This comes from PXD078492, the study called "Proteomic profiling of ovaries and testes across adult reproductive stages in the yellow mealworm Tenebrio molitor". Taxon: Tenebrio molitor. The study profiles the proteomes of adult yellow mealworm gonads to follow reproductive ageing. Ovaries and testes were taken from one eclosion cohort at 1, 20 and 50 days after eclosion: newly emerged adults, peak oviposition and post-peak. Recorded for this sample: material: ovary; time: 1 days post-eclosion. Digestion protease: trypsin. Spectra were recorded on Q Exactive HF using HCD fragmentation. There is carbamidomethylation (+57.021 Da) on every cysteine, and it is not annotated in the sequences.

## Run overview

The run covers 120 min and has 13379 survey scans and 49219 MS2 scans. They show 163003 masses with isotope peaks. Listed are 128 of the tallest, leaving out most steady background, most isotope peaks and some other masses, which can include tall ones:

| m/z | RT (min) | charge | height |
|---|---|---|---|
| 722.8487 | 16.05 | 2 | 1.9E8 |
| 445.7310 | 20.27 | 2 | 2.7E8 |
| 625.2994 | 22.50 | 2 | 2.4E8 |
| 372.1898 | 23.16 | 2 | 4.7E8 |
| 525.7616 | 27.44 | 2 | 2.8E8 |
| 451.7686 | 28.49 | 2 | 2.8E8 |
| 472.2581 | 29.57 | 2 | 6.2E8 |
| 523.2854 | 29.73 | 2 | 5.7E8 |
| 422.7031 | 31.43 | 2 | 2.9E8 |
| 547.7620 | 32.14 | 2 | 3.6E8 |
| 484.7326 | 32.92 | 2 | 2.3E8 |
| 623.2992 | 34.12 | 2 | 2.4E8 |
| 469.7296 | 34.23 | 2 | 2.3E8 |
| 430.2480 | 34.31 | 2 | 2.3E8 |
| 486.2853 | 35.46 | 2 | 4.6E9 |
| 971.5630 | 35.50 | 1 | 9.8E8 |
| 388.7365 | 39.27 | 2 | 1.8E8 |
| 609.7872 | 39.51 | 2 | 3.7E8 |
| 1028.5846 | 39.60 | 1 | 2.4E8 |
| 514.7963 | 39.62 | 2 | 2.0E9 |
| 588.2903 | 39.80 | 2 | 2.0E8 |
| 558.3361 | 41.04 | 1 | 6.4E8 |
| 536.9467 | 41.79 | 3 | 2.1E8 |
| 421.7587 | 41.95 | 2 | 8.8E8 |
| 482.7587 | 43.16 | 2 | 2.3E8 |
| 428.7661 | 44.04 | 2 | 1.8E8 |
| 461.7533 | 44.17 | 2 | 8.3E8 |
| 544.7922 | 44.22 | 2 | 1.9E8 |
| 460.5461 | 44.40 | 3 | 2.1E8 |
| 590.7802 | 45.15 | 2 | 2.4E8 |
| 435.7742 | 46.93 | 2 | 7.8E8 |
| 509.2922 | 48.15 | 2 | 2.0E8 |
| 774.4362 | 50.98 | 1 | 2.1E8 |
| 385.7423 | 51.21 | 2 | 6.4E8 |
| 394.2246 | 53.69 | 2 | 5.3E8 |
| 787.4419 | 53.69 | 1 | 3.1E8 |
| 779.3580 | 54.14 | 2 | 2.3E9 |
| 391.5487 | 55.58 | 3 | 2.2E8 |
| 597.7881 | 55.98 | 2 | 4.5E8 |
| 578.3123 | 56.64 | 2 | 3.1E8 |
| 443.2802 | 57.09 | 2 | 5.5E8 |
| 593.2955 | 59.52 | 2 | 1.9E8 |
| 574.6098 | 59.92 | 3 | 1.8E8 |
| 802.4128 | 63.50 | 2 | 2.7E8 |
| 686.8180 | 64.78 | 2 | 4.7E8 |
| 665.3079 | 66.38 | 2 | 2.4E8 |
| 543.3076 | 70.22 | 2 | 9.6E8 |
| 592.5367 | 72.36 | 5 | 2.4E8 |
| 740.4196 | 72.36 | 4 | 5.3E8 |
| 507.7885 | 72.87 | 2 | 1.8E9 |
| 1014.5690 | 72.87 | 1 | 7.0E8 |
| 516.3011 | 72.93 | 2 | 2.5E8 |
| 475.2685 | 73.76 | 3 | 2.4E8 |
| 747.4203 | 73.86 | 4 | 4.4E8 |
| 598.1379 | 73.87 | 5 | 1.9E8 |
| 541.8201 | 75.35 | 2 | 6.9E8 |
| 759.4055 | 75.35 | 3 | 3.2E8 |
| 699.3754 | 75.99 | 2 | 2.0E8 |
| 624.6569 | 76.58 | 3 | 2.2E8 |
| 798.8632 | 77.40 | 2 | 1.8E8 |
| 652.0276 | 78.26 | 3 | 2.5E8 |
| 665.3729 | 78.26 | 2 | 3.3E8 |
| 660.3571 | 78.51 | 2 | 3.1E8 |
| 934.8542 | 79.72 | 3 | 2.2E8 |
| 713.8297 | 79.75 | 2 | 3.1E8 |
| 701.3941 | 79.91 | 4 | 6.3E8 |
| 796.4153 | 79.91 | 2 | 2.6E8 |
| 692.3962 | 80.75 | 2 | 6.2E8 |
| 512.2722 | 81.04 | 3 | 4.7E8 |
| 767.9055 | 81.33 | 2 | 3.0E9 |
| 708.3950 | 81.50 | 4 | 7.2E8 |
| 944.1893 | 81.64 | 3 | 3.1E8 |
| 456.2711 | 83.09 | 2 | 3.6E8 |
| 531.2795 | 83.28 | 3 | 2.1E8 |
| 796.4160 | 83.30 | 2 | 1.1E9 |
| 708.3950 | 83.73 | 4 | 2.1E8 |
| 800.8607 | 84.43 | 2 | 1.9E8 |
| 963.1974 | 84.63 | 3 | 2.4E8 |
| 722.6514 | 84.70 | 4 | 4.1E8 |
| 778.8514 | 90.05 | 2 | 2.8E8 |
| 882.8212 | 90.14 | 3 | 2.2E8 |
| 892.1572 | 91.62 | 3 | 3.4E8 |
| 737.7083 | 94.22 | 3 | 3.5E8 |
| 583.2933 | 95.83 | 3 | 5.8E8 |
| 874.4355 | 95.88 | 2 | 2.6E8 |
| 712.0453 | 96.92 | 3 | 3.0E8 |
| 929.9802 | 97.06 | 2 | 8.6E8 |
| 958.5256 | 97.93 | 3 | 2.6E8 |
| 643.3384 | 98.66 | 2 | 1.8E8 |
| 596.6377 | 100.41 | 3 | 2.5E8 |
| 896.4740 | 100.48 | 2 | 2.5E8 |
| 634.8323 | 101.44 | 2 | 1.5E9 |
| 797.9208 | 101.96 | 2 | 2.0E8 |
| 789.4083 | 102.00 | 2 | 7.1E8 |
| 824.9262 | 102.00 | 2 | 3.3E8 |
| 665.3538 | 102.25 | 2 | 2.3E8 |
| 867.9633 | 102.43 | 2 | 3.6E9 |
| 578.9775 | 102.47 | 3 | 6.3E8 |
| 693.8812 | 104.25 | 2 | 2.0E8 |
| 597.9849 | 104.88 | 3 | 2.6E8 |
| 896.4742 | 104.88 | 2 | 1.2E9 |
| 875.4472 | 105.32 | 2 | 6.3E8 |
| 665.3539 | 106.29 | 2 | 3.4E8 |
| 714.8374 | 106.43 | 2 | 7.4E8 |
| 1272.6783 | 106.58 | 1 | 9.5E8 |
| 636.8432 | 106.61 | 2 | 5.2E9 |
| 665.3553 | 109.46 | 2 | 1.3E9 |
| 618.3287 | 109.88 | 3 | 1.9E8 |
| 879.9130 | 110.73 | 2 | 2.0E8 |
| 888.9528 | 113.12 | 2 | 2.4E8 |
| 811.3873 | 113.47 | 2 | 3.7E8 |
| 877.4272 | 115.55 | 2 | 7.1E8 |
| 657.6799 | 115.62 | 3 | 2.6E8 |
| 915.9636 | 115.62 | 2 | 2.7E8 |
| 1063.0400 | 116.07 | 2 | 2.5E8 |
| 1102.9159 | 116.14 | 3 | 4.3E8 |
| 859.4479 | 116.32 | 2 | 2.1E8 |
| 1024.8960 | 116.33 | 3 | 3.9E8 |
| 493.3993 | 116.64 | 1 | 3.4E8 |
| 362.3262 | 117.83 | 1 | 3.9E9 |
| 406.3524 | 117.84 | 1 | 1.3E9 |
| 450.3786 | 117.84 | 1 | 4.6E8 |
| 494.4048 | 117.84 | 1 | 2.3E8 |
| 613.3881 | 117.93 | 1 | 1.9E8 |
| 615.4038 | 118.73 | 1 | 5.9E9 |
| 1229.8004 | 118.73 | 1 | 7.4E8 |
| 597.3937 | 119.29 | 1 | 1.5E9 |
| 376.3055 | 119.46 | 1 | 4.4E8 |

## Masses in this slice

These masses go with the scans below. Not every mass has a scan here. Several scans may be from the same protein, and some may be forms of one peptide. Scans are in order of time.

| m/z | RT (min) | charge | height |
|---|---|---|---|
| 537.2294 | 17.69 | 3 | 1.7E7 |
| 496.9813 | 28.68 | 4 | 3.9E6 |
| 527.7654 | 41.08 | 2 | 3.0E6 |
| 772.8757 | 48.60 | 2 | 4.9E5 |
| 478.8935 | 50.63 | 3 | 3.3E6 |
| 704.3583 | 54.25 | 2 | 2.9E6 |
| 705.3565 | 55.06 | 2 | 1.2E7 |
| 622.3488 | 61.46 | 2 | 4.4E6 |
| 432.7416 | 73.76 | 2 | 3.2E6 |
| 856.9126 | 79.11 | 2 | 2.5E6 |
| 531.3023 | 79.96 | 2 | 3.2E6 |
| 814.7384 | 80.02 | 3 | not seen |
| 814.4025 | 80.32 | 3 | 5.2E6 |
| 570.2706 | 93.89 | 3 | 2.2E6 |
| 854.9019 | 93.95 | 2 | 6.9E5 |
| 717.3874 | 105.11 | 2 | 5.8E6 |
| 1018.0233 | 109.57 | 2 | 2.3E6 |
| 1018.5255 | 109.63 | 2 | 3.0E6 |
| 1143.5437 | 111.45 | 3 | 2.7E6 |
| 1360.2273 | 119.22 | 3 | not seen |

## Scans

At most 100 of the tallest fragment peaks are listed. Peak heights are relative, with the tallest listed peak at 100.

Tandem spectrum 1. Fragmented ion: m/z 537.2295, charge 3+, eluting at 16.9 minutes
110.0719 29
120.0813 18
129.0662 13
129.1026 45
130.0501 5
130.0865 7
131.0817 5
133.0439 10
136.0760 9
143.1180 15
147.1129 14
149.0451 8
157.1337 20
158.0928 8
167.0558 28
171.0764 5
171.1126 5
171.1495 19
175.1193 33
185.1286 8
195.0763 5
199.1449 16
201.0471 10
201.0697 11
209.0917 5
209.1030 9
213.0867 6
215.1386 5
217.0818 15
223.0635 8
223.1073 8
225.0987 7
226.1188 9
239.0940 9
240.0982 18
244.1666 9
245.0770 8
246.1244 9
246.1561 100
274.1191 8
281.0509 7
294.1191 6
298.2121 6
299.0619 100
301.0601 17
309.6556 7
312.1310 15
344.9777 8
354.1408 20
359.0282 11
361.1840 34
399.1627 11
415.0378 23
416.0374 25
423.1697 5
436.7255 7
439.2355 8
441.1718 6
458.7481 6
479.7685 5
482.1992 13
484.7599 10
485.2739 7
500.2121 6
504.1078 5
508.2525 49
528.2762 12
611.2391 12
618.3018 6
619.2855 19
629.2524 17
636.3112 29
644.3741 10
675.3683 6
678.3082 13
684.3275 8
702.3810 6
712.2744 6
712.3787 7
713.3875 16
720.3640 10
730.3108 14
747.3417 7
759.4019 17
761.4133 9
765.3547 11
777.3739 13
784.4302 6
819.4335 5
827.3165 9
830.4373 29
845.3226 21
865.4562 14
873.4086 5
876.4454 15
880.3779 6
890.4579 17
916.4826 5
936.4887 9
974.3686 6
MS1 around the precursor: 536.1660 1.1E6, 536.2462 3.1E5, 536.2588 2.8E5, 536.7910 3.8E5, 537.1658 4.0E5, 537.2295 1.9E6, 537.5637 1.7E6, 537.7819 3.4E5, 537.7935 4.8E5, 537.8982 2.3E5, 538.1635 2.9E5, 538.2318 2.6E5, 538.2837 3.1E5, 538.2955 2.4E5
Peak annotations: no ion series assigned
Assignment: unidentified

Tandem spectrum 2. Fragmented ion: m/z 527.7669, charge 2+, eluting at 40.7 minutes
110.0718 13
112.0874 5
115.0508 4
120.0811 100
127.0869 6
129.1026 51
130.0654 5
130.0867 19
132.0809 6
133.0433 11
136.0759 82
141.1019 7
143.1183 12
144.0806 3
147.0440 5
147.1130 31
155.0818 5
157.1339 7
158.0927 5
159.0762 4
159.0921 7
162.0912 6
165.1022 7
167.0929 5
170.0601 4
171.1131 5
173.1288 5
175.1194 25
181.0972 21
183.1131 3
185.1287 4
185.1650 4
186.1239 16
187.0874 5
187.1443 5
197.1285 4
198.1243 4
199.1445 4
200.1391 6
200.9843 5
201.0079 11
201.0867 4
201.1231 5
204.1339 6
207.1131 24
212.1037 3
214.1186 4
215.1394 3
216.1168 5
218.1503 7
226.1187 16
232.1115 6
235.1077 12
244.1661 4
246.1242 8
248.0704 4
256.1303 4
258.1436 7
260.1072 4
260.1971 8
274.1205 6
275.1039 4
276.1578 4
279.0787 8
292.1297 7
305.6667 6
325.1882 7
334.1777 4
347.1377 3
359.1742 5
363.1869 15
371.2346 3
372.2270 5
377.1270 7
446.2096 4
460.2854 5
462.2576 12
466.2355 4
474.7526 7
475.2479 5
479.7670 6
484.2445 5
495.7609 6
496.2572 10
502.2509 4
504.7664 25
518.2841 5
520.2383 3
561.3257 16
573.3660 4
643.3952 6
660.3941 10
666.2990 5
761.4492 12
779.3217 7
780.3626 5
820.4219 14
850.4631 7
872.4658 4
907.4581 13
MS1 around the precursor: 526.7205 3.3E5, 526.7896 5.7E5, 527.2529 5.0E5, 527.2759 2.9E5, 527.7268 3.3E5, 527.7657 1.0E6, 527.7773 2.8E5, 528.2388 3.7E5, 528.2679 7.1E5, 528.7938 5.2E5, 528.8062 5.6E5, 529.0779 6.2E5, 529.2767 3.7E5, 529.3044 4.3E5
Peak annotations:
mz,ion
147.11,y1 +K
276.16,y2 +E
363.19,y3 +S
462.26,y4 +V
561.33,y5 +V
660.39,y6 +V
820.42,y7 +C
907.46,y8 +S
235.11,b2 +FS
129.10,y1-H2O
130.09,y1-NH3
258.14,y2-H2O
377.13,b3-H2O
207.11,a2
347.14,internal SCV
359.17,internal CVV
446.21,internal SCVV
120.08,imm. F
133.04,imm. C(cam)
Assignment: FSCVVVSEK
Confidence: 0.99
Source protein: Asparagine-linked glycosylation protein 6 homolog (GEV33_012871, A0A8J6H1B8)

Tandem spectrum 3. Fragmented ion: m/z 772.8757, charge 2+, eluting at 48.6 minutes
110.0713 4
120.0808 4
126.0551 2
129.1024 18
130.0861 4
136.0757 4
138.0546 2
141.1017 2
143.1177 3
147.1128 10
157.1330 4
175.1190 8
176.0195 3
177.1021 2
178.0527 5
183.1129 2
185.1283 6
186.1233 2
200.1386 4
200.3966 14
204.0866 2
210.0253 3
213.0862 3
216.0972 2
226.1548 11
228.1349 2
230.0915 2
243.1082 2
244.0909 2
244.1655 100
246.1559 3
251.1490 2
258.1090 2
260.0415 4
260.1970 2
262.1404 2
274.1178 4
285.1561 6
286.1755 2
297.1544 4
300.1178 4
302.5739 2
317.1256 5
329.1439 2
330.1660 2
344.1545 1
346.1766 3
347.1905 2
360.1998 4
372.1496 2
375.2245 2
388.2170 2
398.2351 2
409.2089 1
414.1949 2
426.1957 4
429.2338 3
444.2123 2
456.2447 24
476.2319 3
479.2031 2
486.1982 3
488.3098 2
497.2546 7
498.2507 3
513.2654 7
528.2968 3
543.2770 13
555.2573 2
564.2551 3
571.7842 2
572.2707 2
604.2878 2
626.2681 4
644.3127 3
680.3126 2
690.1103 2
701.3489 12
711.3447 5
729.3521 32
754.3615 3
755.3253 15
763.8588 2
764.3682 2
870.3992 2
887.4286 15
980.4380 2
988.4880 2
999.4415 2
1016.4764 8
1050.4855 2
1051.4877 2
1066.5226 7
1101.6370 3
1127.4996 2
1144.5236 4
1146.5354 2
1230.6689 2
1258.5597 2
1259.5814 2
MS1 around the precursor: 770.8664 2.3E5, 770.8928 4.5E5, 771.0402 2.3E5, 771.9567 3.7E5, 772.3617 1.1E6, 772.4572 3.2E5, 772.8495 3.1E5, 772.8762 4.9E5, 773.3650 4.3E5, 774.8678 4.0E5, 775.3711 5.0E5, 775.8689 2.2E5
Peak annotations:
mz,ion
175.12,y1 +R
246.16,y2 +A
360.20,y3 +N
497.25,y4 +H
701.35,y6 +GF
887.43,y7 +W
444.21,y7++
1016.48,y8 +E
1144.52,y9 +Q
1258.56,y10 +N
680.31,y11++ +T
185.13,b2 +LA
286.18,b3 +T
870.40,y7-NH3
999.44,y8-NH3
1127.50,y9-NH3
564.26,y9-NH3++
157.13,a2
763.86,parent-NH3++
110.07,imm. H
120.08,imm. F
Assignment: LATNQEWGFHNAR at M+1
Confidence: 0.99
Source protein: Actin-interacting protein 1 (GEV33_002726, A0A8J6HSL4)

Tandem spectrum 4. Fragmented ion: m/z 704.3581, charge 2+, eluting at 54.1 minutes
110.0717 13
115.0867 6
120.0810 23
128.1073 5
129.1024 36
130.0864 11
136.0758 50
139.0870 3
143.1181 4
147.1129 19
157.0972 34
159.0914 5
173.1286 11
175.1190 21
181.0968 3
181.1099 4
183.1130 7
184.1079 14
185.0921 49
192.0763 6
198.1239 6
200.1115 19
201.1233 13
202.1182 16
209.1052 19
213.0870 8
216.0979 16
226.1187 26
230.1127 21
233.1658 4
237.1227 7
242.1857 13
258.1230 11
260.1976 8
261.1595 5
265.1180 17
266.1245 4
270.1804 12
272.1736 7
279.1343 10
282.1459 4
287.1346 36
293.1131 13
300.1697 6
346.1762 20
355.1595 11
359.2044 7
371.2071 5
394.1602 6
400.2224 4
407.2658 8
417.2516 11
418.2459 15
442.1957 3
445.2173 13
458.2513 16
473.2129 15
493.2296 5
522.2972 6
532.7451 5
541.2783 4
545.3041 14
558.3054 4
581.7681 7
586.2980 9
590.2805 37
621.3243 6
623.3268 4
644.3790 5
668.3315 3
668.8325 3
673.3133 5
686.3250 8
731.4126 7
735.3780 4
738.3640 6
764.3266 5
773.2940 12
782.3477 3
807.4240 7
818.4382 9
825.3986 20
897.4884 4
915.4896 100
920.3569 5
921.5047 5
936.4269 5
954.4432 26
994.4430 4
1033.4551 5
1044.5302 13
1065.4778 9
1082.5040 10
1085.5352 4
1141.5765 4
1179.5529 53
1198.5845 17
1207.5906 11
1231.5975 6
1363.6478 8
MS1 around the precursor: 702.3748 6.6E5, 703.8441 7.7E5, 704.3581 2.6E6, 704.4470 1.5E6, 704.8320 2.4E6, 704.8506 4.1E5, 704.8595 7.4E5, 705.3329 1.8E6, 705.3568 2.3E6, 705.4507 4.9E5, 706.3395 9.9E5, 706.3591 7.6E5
Peak annotations:
mz,ion
175.12,y1 +R
272.17,y2 +P
359.20,y3 +S
545.30,y5 +SV
644.38,y6 +V
731.41,y7 +S
818.44,y8 +S
915.49,y9 +P
458.25,y9++
1044.53,y10 +E
1207.59,y11 +Y
201.12,b2 +VT
493.23,b4 +YE
590.28,b5 +P
897.49,y9-H2O
183.11,b2-H2O
346.18,b3-H2O
173.13,a2
394.16,internal TYE
136.08,imm. Y
Assignment: VTYEPSSVSVSPR
Confidence: 0.99
Source protein: Actin-interacting protein 1 (GEV33_002726, A0A8J6HSL4)

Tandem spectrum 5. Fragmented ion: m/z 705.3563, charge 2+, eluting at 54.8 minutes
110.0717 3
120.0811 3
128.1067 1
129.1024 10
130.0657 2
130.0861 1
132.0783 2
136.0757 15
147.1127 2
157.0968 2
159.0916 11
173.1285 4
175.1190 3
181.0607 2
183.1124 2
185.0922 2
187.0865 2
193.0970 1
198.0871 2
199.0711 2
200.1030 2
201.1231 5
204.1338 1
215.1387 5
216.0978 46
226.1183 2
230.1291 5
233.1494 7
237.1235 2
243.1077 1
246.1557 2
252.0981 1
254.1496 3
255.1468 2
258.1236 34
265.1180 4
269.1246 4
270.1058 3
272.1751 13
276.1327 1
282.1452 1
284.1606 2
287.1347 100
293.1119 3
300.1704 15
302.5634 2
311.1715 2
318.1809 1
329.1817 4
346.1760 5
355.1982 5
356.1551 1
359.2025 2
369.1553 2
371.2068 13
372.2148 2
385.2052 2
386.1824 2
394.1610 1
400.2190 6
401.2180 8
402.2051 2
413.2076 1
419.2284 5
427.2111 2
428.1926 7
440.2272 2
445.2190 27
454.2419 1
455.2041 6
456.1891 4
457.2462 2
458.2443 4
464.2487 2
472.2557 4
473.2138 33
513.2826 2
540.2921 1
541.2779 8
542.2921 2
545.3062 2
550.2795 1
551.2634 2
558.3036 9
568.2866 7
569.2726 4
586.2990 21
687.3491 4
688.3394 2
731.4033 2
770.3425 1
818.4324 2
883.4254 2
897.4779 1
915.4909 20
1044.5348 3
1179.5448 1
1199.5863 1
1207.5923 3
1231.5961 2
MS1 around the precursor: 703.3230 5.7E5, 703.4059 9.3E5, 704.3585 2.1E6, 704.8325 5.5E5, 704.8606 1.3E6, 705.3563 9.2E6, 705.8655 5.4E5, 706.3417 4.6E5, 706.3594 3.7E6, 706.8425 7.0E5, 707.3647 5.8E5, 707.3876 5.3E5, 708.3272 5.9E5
Peak annotations:
mz,ion
175.12,y1 +R
272.18,y2 +P
359.20,y3 +S
545.31,y5 +SV
731.40,y7 +SV
818.43,y8 +S
915.49,y9 +P
458.24,y9++
1044.53,y10 +E
1207.59,y11 +Y
201.12,b2 +VT
255.15,y2-NH3
897.48,y9-H2O
183.11,b2-H2O
346.18,b3-H2O
173.13,a2
136.08,imm. Y
Assignment: VTYEPSSVSVSPR at M+2
Confidence: 0.90
Source protein: Actin-interacting protein 1 (GEV33_002726, A0A8J6HSL4)

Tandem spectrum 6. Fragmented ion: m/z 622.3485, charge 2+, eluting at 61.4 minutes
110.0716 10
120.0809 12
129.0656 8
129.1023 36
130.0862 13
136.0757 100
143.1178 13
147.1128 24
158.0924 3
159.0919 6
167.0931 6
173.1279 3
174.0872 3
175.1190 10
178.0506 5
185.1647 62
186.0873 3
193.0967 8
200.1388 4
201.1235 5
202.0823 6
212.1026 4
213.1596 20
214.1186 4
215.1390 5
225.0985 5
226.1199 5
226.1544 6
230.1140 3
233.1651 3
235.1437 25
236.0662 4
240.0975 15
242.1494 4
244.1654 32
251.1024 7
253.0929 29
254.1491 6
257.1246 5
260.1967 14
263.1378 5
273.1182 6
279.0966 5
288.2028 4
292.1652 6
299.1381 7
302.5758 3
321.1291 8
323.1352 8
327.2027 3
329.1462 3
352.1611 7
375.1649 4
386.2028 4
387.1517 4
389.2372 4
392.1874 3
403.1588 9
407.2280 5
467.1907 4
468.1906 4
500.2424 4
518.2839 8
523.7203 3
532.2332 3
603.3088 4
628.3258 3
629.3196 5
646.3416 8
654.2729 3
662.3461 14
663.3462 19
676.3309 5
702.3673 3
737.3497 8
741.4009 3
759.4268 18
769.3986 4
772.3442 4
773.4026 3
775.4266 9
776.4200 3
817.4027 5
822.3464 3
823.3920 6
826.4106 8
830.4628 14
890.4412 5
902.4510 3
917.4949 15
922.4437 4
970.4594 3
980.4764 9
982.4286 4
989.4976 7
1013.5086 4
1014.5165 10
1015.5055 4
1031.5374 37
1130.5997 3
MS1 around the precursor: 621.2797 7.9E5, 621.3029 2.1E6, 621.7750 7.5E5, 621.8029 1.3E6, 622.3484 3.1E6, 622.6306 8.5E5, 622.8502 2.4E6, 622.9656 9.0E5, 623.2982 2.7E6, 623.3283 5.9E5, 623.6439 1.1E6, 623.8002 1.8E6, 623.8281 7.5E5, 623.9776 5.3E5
Peak annotations:
mz,ion
147.11,y1 +K
260.20,y2 +L
389.24,y3 +E
518.28,y4 +E
646.34,y5 +Q
759.43,y6 +L
830.46,y7 +A
917.49,y8 +S
1031.54,y9 +N
1130.60,y10 +V
213.16,b2 +LV
327.20,b3 +N
129.10,y1-H2O
130.09,y1-NH3
628.33,y5-H2O
629.32,y5-NH3
1014.52,y9-NH3
185.16,a2
273.12,internal NSA
386.20,internal NSAL
387.15,internal QEE
Assignment: LVNSALQEELK
Confidence: 0.99
Source protein: Asparagine-linked glycosylation protein 6 homolog (GEV33_012871, A0A8J6H1B8)

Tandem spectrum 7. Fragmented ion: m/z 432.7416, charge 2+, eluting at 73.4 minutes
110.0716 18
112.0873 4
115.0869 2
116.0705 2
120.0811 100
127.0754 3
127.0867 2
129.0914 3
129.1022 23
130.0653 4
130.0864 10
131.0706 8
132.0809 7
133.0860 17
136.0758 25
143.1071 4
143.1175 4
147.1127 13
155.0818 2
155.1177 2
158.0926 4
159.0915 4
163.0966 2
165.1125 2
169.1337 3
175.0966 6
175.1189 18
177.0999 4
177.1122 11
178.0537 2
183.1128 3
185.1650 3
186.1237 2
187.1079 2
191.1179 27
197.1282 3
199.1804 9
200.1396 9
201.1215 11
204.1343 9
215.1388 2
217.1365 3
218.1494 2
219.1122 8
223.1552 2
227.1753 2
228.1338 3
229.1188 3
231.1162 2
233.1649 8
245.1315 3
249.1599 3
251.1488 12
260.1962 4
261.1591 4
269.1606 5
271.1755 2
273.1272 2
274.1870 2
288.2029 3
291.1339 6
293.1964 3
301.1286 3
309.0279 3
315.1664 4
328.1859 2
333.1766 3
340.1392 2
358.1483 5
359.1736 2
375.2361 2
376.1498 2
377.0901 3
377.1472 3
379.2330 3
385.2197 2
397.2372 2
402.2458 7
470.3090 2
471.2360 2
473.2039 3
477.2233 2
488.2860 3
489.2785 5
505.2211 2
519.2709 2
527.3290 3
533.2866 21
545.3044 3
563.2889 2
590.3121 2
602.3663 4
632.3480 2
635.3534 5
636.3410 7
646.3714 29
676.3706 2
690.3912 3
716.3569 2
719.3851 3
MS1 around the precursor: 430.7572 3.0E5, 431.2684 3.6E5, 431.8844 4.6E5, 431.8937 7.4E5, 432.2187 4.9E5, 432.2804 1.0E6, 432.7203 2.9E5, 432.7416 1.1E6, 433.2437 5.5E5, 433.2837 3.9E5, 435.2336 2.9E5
Peak annotations:
mz,ion
175.12,y1 +R
288.20,y2 +L
402.25,y3 +N
533.29,y4 +M
646.37,y5 +L
219.11,b2 +AF
158.09,y1-NH3
271.18,y2-NH3
385.22,y3-NH3
191.12,a2
359.17,internal LMN
112.09,imm. R-NH3
120.08,imm. F
Assignment: AFLMNLR
Confidence: 0.85
Source protein: Uncharacterized protein (GEV33_013527, A0A8J6H7F4)

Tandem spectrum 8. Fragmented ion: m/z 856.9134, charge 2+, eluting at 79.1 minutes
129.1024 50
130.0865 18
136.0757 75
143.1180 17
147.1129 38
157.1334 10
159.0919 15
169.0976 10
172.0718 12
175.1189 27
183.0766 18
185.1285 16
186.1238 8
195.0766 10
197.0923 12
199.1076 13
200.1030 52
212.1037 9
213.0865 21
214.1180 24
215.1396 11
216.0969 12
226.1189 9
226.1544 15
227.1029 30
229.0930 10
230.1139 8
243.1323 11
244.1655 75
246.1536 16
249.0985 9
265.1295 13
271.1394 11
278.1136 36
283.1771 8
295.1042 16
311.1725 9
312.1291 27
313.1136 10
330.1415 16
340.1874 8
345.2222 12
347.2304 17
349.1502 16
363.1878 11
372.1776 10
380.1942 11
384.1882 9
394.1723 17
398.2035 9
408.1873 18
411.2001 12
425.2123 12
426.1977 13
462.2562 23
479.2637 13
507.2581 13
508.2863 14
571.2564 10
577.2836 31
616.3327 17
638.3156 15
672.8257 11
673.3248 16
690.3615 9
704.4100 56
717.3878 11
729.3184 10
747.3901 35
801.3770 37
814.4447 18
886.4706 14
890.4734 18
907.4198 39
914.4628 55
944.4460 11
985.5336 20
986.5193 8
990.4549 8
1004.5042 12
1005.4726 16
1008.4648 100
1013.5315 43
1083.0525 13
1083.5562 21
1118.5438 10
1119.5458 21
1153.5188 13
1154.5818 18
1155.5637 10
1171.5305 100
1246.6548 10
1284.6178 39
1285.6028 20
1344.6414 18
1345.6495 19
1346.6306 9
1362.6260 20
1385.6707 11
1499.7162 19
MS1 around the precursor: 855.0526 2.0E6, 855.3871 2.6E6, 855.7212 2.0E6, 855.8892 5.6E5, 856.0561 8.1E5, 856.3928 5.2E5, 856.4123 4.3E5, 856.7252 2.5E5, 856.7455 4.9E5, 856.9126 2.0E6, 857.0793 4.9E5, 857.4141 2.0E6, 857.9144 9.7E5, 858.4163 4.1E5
Peak annotations:
mz,ion
147.11,y1 +K
347.23,y3 +SL
462.26,y4 +D
577.28,y5 +D
690.36,y6 +I
747.39,y7 +G
907.42,y8 +C
1008.46,y9 +T
1171.53,y10 +Y
1284.62,y11 +L
1385.67,y12 +T
1499.72,y14 +GG
214.12,b2 +VN
271.14,b3 +G
129.10,y1-H2O
130.09,y1-NH3
990.45,y9-H2O
1153.52,y10-H2O
197.09,b2-NH3
411.20,b5-H2O
1118.54,b11-H2O
186.12,a2
216.10,internal GGT
229.09,internal NGG
330.14,internal NGGT
136.08,imm. Y
Assignment: VNGGTLYTCGIDDSLK
Confidence: 0.99
Source protein: Actin-interacting protein 1 (GEV33_002726, A0A8J6HSL4)

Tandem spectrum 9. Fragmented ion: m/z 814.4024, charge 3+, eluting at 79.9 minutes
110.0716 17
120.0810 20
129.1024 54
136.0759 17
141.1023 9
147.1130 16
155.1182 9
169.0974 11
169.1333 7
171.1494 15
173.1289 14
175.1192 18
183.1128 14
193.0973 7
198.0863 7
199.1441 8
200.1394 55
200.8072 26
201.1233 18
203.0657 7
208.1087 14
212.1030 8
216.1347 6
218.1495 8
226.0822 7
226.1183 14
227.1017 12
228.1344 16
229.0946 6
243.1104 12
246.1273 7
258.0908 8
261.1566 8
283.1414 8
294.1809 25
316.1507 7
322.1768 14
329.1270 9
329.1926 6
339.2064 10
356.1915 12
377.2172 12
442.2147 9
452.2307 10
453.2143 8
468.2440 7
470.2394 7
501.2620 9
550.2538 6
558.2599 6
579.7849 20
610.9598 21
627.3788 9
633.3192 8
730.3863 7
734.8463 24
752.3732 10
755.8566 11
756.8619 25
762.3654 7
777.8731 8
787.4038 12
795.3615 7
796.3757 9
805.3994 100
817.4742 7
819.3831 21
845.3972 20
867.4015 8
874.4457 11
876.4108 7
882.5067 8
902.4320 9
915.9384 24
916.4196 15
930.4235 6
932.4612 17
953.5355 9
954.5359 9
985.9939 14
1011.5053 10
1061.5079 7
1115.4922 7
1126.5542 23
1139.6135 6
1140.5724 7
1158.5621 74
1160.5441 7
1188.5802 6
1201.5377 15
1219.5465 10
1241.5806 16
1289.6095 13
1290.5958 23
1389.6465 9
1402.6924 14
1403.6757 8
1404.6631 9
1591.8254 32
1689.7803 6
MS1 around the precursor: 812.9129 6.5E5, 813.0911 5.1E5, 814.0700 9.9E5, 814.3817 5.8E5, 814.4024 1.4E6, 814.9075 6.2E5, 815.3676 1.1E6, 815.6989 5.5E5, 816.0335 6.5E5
Peak annotations:
mz,ion
147.11,y1 +K
218.15,y2 +A
216.13,y4++ +NV
627.38,y6 +PV
787.40,y7 +C
874.45,y8 +S
1011.51,y9 +H
1241.58,y11 +TE
1404.66,y12 +Y
752.37,y13++ +V
1689.78,y15 +AD
845.40,y15++
985.99,y18++ +PAI
228.13,b2 +NI
356.19,b3 +Q
470.24,b4 +N
129.10,y1-H2O
201.12,y2-NH3
452.23,b4-H2O
453.21,b4-NH3
550.25,b5-NH3
200.14,a2
283.14,internal NPA
468.24,internal PAIAD
110.07,imm. H
136.08,imm. Y
Assignment: NIQNPAIADVYTEHSCPVNVAK at M+1
Confidence: 0.99
Source protein: Actin-interacting protein 1 (GEV33_002726, A0A8J6HSL4)

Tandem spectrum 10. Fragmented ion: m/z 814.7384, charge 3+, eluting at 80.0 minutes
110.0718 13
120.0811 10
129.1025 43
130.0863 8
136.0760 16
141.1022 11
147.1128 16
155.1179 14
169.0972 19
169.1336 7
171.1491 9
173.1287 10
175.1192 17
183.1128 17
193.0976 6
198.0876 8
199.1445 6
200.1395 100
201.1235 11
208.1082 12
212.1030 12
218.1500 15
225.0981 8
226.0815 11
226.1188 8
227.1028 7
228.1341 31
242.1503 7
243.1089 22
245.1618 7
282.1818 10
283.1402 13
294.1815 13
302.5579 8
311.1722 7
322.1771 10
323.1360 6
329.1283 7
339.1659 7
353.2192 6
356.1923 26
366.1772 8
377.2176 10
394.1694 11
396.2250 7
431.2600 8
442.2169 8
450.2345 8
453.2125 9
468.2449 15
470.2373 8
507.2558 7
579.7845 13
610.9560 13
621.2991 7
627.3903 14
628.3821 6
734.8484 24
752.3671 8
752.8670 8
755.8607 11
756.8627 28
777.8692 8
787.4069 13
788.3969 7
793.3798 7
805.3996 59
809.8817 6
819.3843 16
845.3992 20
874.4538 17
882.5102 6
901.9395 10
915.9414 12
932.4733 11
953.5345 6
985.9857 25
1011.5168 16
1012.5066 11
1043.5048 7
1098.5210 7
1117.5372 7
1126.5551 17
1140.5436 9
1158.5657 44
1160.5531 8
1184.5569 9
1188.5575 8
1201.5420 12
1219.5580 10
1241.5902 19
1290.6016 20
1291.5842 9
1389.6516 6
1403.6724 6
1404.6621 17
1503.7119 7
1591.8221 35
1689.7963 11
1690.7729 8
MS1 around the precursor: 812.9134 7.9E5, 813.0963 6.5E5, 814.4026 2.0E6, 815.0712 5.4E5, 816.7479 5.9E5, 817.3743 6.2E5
Peak annotations:
mz,ion
147.11,y1 +K
218.15,y2 +A
431.26,y4 +NV
627.39,y6 +PV
787.41,y7 +C
874.45,y8 +S
1011.52,y9 +H
1140.54,y10 +E
1241.59,y11 +T
621.30,y11++
1404.66,y12 +Y
1503.71,y13 +V
752.37,y13++
809.88,y14++ +D
1689.80,y15 +A
845.40,y15++
901.94,y16++ +I
985.99,y18++ +PA
228.13,b2 +NI
356.19,b3 +Q
470.24,b4 +N
129.10,y1-H2O
130.09,y1-NH3
201.12,y2-NH3
1098.52,y20-NH3++
339.17,b3-NH3
453.21,b4-NH3
200.14,a2
282.18,internal PAI
283.14,internal NPA
311.17,internal PVN
353.22,internal PAIA
396.23,internal NPAI
468.24,internal PAIAD
110.07,imm. H
136.08,imm. Y
752.87,y13++ M+1
Assignment: NIQNPAIADVYTEHSCPVNVAK at M+2
Confidence: 0.99
Source protein: Actin-interacting protein 1 (GEV33_002726, A0A8J6HSL4)

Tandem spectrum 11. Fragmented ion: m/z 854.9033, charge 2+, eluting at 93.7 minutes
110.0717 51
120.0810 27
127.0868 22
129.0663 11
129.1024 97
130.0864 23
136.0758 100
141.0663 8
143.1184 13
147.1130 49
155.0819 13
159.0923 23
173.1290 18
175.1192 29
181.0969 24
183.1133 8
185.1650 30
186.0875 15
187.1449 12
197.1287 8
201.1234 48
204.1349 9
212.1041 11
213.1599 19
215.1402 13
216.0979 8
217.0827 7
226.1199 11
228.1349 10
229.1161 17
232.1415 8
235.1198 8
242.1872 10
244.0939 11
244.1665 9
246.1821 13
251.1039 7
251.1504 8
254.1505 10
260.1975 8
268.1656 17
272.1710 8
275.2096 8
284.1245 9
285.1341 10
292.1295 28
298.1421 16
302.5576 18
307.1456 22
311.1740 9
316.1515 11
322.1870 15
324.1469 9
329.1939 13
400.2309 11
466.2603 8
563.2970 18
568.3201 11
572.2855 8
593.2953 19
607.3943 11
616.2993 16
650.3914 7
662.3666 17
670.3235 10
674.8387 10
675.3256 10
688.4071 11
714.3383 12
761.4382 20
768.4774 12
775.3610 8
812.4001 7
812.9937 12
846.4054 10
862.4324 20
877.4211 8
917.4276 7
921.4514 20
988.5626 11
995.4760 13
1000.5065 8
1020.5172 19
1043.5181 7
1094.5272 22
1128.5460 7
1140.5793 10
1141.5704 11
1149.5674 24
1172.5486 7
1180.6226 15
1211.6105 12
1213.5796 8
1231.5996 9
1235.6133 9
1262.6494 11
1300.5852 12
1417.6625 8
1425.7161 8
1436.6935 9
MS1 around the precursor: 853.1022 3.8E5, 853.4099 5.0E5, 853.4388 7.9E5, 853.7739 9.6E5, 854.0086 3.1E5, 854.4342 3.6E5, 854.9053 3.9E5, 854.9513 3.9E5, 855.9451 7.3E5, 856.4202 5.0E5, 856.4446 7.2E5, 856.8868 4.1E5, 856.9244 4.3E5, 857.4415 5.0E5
Peak annotations:
mz,ion
147.11,y1 +K
246.18,y2 +V
466.26,y4 +GY
650.39,y6 +LA
995.48,y9 +DDD
1094.53,y10 +V
1231.60,y11 +H
616.30,y11++
1417.66,y12 +W
292.13,b2 +YQ
714.34,b5 +WHV
1300.59,b11
129.10,y1-H2O
130.09,y1-NH3
862.43,y8-H2O
1213.58,y11-H2O
846.41,parent-NH3++
110.07,imm. H
136.08,imm. Y
159.09,imm. W
Assignment: YQWHVDDDLAGYVK
Confidence: 0.99
Source protein: Carboxypeptidase (GEV33_006432, A0A8J6HKI5)

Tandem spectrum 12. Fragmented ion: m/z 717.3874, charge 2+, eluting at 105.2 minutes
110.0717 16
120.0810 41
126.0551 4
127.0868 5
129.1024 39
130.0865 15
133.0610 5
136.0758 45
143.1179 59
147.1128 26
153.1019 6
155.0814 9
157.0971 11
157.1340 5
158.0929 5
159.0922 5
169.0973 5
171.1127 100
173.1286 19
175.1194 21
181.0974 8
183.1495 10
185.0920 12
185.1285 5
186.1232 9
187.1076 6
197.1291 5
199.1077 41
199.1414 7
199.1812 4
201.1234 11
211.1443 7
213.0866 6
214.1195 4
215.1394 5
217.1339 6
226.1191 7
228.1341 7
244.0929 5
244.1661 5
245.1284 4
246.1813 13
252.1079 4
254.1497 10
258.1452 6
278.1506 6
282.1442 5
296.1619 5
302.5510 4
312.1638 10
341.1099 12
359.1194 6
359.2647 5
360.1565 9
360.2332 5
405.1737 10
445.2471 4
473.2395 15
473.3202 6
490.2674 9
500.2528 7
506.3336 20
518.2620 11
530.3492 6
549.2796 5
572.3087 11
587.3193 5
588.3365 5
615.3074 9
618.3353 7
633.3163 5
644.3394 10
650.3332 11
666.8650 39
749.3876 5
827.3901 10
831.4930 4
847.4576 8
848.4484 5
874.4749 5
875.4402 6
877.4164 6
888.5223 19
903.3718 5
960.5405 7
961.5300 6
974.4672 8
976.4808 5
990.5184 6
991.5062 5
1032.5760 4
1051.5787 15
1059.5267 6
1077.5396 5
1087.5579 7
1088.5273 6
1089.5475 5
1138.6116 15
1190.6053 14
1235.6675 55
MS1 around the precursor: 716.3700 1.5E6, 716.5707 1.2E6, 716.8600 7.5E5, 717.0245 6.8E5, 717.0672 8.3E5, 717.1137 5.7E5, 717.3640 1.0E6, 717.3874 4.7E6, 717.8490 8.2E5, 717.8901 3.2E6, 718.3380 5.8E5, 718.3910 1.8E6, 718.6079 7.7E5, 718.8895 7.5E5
Peak annotations:
mz,ion
147.11,y1 +K
246.18,y2 +V
359.26,y3 +L
506.33,y4 +F
831.49,y7 +IPD
888.52,y8 +G
1051.58,y9 +Y
1138.61,y10 +S
1235.67,y11 +P
618.34,y11++
666.87,y12++ +P
199.11,b2 +TP
296.16,b3 +P
129.10,y1-H2O
130.09,y1-NH3
181.10,b2-H2O
278.15,b3-H2O
171.11,a2
157.10,internal PS-CO
183.15,internal IP-CO
185.09,internal PS
211.14,internal IP
213.09,internal PD
282.14,internal PPS
360.16,internal PDF
405.17,internal PSYG
473.24,internal IPDF
518.26,internal PSYGI
572.31,internal PDFLV
120.08,imm. F
136.08,imm. Y
Assignment: TPPSYGIPDFLVK
Confidence: 0.99
Source protein: Uncharacterized protein (GEV33_013527, A0A8J6H7F4)

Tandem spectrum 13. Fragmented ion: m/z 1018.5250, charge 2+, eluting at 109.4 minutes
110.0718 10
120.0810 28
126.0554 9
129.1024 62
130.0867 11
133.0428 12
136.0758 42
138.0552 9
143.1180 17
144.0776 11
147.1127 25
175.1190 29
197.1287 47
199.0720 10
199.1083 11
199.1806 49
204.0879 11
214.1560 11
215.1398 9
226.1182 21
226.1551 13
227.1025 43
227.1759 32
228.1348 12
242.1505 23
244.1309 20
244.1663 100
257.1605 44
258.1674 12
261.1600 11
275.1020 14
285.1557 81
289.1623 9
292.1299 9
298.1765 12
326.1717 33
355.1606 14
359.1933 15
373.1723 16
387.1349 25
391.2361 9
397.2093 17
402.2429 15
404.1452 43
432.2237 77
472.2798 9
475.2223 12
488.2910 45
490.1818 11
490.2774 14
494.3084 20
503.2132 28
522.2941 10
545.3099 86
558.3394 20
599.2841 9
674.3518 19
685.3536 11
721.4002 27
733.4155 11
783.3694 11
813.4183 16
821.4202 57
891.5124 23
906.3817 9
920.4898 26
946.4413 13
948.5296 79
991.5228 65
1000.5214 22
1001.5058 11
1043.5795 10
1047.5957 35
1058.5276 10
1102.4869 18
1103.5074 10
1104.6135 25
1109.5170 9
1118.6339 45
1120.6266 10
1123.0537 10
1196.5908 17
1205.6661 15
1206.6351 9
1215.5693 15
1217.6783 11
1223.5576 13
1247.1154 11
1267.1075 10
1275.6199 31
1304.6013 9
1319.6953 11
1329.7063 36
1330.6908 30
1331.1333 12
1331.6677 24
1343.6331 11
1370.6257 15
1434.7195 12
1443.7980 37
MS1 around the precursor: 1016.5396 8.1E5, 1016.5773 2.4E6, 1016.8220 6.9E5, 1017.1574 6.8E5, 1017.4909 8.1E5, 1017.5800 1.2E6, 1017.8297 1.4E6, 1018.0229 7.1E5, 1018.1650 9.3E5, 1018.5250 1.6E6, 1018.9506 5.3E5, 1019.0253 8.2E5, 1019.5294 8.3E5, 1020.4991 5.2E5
Peak annotations:
mz,ion
147.11,y1 +K
391.24,y3 +PF
488.29,y4 +P
545.31,y5 +G
674.35,y6 +E
821.42,y7 +F
920.49,y8 +V
991.52,y9 +A
1104.61,y10 +I
1205.67,y11 +T
1319.70,y12 +N
1434.72,y13 +D
227.18,b2 +II
472.28,b5 +TGS
129.10,y1-H2O
130.09,y1-NH3
199.18,a2
359.19,internal ITGS
120.08,imm. F
Assignment: IITGSEDNTIAVFEGPPFK at M+1
Confidence: 0.98
Source protein: Actin-interacting protein 1 (GEV33_002726, A0A8J6HSL4)

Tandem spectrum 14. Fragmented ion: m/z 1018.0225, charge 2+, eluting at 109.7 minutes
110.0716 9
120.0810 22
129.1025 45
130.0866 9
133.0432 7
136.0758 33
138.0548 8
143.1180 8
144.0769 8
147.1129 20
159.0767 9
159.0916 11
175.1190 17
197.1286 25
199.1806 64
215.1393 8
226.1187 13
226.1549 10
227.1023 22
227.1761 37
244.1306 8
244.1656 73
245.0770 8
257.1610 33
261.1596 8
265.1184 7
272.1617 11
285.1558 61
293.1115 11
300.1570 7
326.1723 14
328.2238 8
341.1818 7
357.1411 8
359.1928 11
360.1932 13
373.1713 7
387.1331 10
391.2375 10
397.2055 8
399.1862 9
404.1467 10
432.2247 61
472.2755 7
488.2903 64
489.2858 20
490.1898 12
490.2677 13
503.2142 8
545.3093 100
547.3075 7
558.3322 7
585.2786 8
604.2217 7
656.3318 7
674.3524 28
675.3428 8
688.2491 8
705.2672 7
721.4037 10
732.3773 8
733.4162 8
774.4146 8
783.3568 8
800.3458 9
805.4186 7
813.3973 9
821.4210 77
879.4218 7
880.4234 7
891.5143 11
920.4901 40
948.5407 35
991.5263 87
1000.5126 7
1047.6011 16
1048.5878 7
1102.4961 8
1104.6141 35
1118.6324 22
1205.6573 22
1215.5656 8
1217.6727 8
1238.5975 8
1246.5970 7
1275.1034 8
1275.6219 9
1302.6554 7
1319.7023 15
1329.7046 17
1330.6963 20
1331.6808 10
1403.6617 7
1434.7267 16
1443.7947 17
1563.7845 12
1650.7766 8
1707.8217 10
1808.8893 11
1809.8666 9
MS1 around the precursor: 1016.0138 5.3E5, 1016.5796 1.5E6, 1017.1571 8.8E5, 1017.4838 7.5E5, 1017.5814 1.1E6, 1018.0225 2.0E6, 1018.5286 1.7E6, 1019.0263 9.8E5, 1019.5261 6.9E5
Peak annotations:
mz,ion
147.11,y1 +K
391.24,y3 +PF
488.29,y4 +P
545.31,y5 +G
674.35,y6 +E
821.42,y7 +F
920.49,y8 +V
991.53,y9 +A
1104.61,y10 +I
1205.66,y11 +T
1319.70,y12 +N
1434.73,y13 +D
1563.78,y14 +E
1707.82,y16 +GS
1808.89,y17 +T
227.18,b2 +II
328.22,b3 +T
472.28,b5 +GS
129.10,y1-H2O
130.09,y1-NH3
199.18,a2
159.08,internal TG
197.13,internal IT-H2O
215.14,internal IT
245.08,internal ED
272.16,internal ITG
359.19,internal ITGS
120.08,imm. F
Assignment: IITGSEDNTIAVFEGPPFK
Confidence: 0.95
Source protein: Actin-interacting protein 1 (GEV33_002726, A0A8J6HSL4)

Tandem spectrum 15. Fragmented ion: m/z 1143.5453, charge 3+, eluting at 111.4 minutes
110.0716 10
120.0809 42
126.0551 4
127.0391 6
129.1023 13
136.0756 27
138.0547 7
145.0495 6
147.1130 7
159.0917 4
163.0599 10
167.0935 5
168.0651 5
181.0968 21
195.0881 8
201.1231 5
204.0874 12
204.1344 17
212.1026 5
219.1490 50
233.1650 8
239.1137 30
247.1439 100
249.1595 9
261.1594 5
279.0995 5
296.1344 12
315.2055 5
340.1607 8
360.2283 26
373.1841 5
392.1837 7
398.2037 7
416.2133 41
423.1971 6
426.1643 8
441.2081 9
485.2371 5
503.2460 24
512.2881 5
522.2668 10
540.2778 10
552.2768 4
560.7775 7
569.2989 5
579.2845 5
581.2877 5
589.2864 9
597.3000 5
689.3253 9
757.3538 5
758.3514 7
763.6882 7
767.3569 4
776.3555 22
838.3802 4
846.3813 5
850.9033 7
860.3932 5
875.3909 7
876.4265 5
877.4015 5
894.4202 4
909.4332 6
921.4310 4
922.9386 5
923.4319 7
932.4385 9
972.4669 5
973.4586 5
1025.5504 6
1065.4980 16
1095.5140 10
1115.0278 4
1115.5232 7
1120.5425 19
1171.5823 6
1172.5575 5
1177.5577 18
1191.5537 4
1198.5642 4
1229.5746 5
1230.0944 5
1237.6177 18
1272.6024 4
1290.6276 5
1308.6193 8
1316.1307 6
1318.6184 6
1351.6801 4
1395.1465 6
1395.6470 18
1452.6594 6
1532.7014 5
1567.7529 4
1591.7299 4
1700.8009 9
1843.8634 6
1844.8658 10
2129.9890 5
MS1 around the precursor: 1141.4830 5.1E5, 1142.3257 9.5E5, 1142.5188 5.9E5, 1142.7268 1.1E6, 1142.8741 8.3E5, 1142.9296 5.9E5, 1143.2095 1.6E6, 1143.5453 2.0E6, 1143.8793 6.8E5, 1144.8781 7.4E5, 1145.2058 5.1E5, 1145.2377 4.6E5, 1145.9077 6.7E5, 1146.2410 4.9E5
Peak annotations:
mz,ion
147.11,y1 +K
204.13,y2 +G
416.21,y4 +PD
503.25,y5 +S
689.33,y6 +W
776.36,y7 +S
932.44,y9 +GV
1095.51,y10 +Y
1308.62,y13 +GGV
1395.65,y14 +S
1532.70,y15 +H
1700.80,y17 +PA
850.90,y17++
894.42,y18++ +S
1844.87,y19 +G
922.94,y19++
972.47,y20++ +V
2129.99,y22 +GE
1065.50,y22++
1115.03,y23++ +V
1171.58,y24++ +L
1272.60,y26++ +SD
1316.13,y27++ +S
1395.15,y29++ +GT
1452.66,y30++ +D
247.14,b2 +VF
360.23,b3 +I
1198.56,b11
129.10,y1-H2O
398.20,y4-H2O
485.24,y5-H2O
758.35,y7-H2O
1177.56,y11-NH3
589.29,y11-NH3++
219.15,a2
233.17,internal FI-CO
261.16,internal FI
279.10,internal YD
296.13,internal AHS
373.18,internal VSW
392.18,internal IYD
110.07,imm. H
120.08,imm. F
136.08,imm. Y
159.09,imm. W
923.43,y19++ M+1
1115.52,y23++ M+1
Assignment: VFIYDGTSSDLVGEVGSPAHSGGVYGVSWSPDGK at M+2
Confidence: 0.99
Source protein: Actin-interacting protein 1 (GEV33_002726, A0A8J6HSL4)

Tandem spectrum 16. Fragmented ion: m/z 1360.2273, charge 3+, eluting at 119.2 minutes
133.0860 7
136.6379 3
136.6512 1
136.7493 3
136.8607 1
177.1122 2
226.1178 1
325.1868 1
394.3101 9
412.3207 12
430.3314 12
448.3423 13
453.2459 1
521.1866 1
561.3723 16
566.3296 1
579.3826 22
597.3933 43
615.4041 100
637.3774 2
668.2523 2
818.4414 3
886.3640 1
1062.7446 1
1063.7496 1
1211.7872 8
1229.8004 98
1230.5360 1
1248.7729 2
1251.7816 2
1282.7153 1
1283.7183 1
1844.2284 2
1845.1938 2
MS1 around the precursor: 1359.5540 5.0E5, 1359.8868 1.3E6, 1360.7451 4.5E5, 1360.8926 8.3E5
Peak annotations: no ion series assigned
Assignment: unknown

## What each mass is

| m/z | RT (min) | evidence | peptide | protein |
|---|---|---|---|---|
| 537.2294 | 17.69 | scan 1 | unlabelled | - |
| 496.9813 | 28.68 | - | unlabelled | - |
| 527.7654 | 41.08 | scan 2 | FSCVVVSEK | Asparagine-linked glycosylation protein 6 homolog (A0A8J6H1B8) |
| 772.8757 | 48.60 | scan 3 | LATNQEWGFHNAR at M+1 | Actin-interacting protein 1 (A0A8J6HSL4) |
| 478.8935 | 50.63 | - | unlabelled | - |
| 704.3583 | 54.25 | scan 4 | VTYEPSSVSVSPR | Actin-interacting protein 1 (A0A8J6HSL4) |
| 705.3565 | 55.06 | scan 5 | VTYEPSSVSVSPR at M+2 | Actin-interacting protein 1 (A0A8J6HSL4) |
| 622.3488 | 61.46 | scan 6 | LVNSALQEELK | Asparagine-linked glycosylation protein 6 homolog (A0A8J6H1B8) |
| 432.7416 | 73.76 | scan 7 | AFLMNLR | Uncharacterized protein (A0A8J6H7F4) |
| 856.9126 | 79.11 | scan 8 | VNGGTLYTCGIDDSLK | Actin-interacting protein 1 (A0A8J6HSL4) |
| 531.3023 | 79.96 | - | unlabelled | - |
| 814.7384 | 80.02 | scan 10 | NIQNPAIADVYTEHSCPVNVAK at M+2 | Actin-interacting protein 1 (A0A8J6HSL4) |
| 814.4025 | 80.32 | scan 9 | NIQNPAIADVYTEHSCPVNVAK at M+1 | Actin-interacting protein 1 (A0A8J6HSL4) |
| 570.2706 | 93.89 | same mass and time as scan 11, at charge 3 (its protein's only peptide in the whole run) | YQWHVDDDLAGYVK | Carboxypeptidase (A0A8J6HKI5) (rests on one peptide) |
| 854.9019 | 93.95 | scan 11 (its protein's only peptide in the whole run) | YQWHVDDDLAGYVK | Carboxypeptidase (A0A8J6HKI5) (rests on one peptide) |
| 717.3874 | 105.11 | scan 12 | TPPSYGIPDFLVK | Uncharacterized protein (A0A8J6H7F4) |
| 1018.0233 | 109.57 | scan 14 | IITGSEDNTIAVFEGPPFK | Actin-interacting protein 1 (A0A8J6HSL4) |
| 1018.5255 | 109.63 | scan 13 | IITGSEDNTIAVFEGPPFK at M+1 | Actin-interacting protein 1 (A0A8J6HSL4) |
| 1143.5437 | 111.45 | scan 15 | VFIYDGTSSDLVGEVGSPAHSGGVYGVSWSPDGK at M+2 | Actin-interacting protein 1 (A0A8J6HSL4) |
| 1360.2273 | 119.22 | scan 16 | unlabelled | - |

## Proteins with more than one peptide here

- Scans 2 and 6: 2 peptides of Asparagine-linked glycosylation protein 6 homolog (GEV33_012871, A0A8J6H1B8). These scans cover residues 572-580 and 592-602 of its 1336 residues.
- Scans 3, 4, 5, 8, 9, 10, 13, 14 and 15: 6 peptides of Actin-interacting protein 1 (GEV33_002726, A0A8J6HSL4). These scans cover residues 44-65, 162-180, 213-246, 370-385, 439-451 and 517-529 of its 602 residues.
- Scans 7 and 12: 2 peptides of Uncharacterized protein (GEV33_013527, A0A8J6H7F4). These scans cover residues 83-89 and 96-108 of its 144 residues.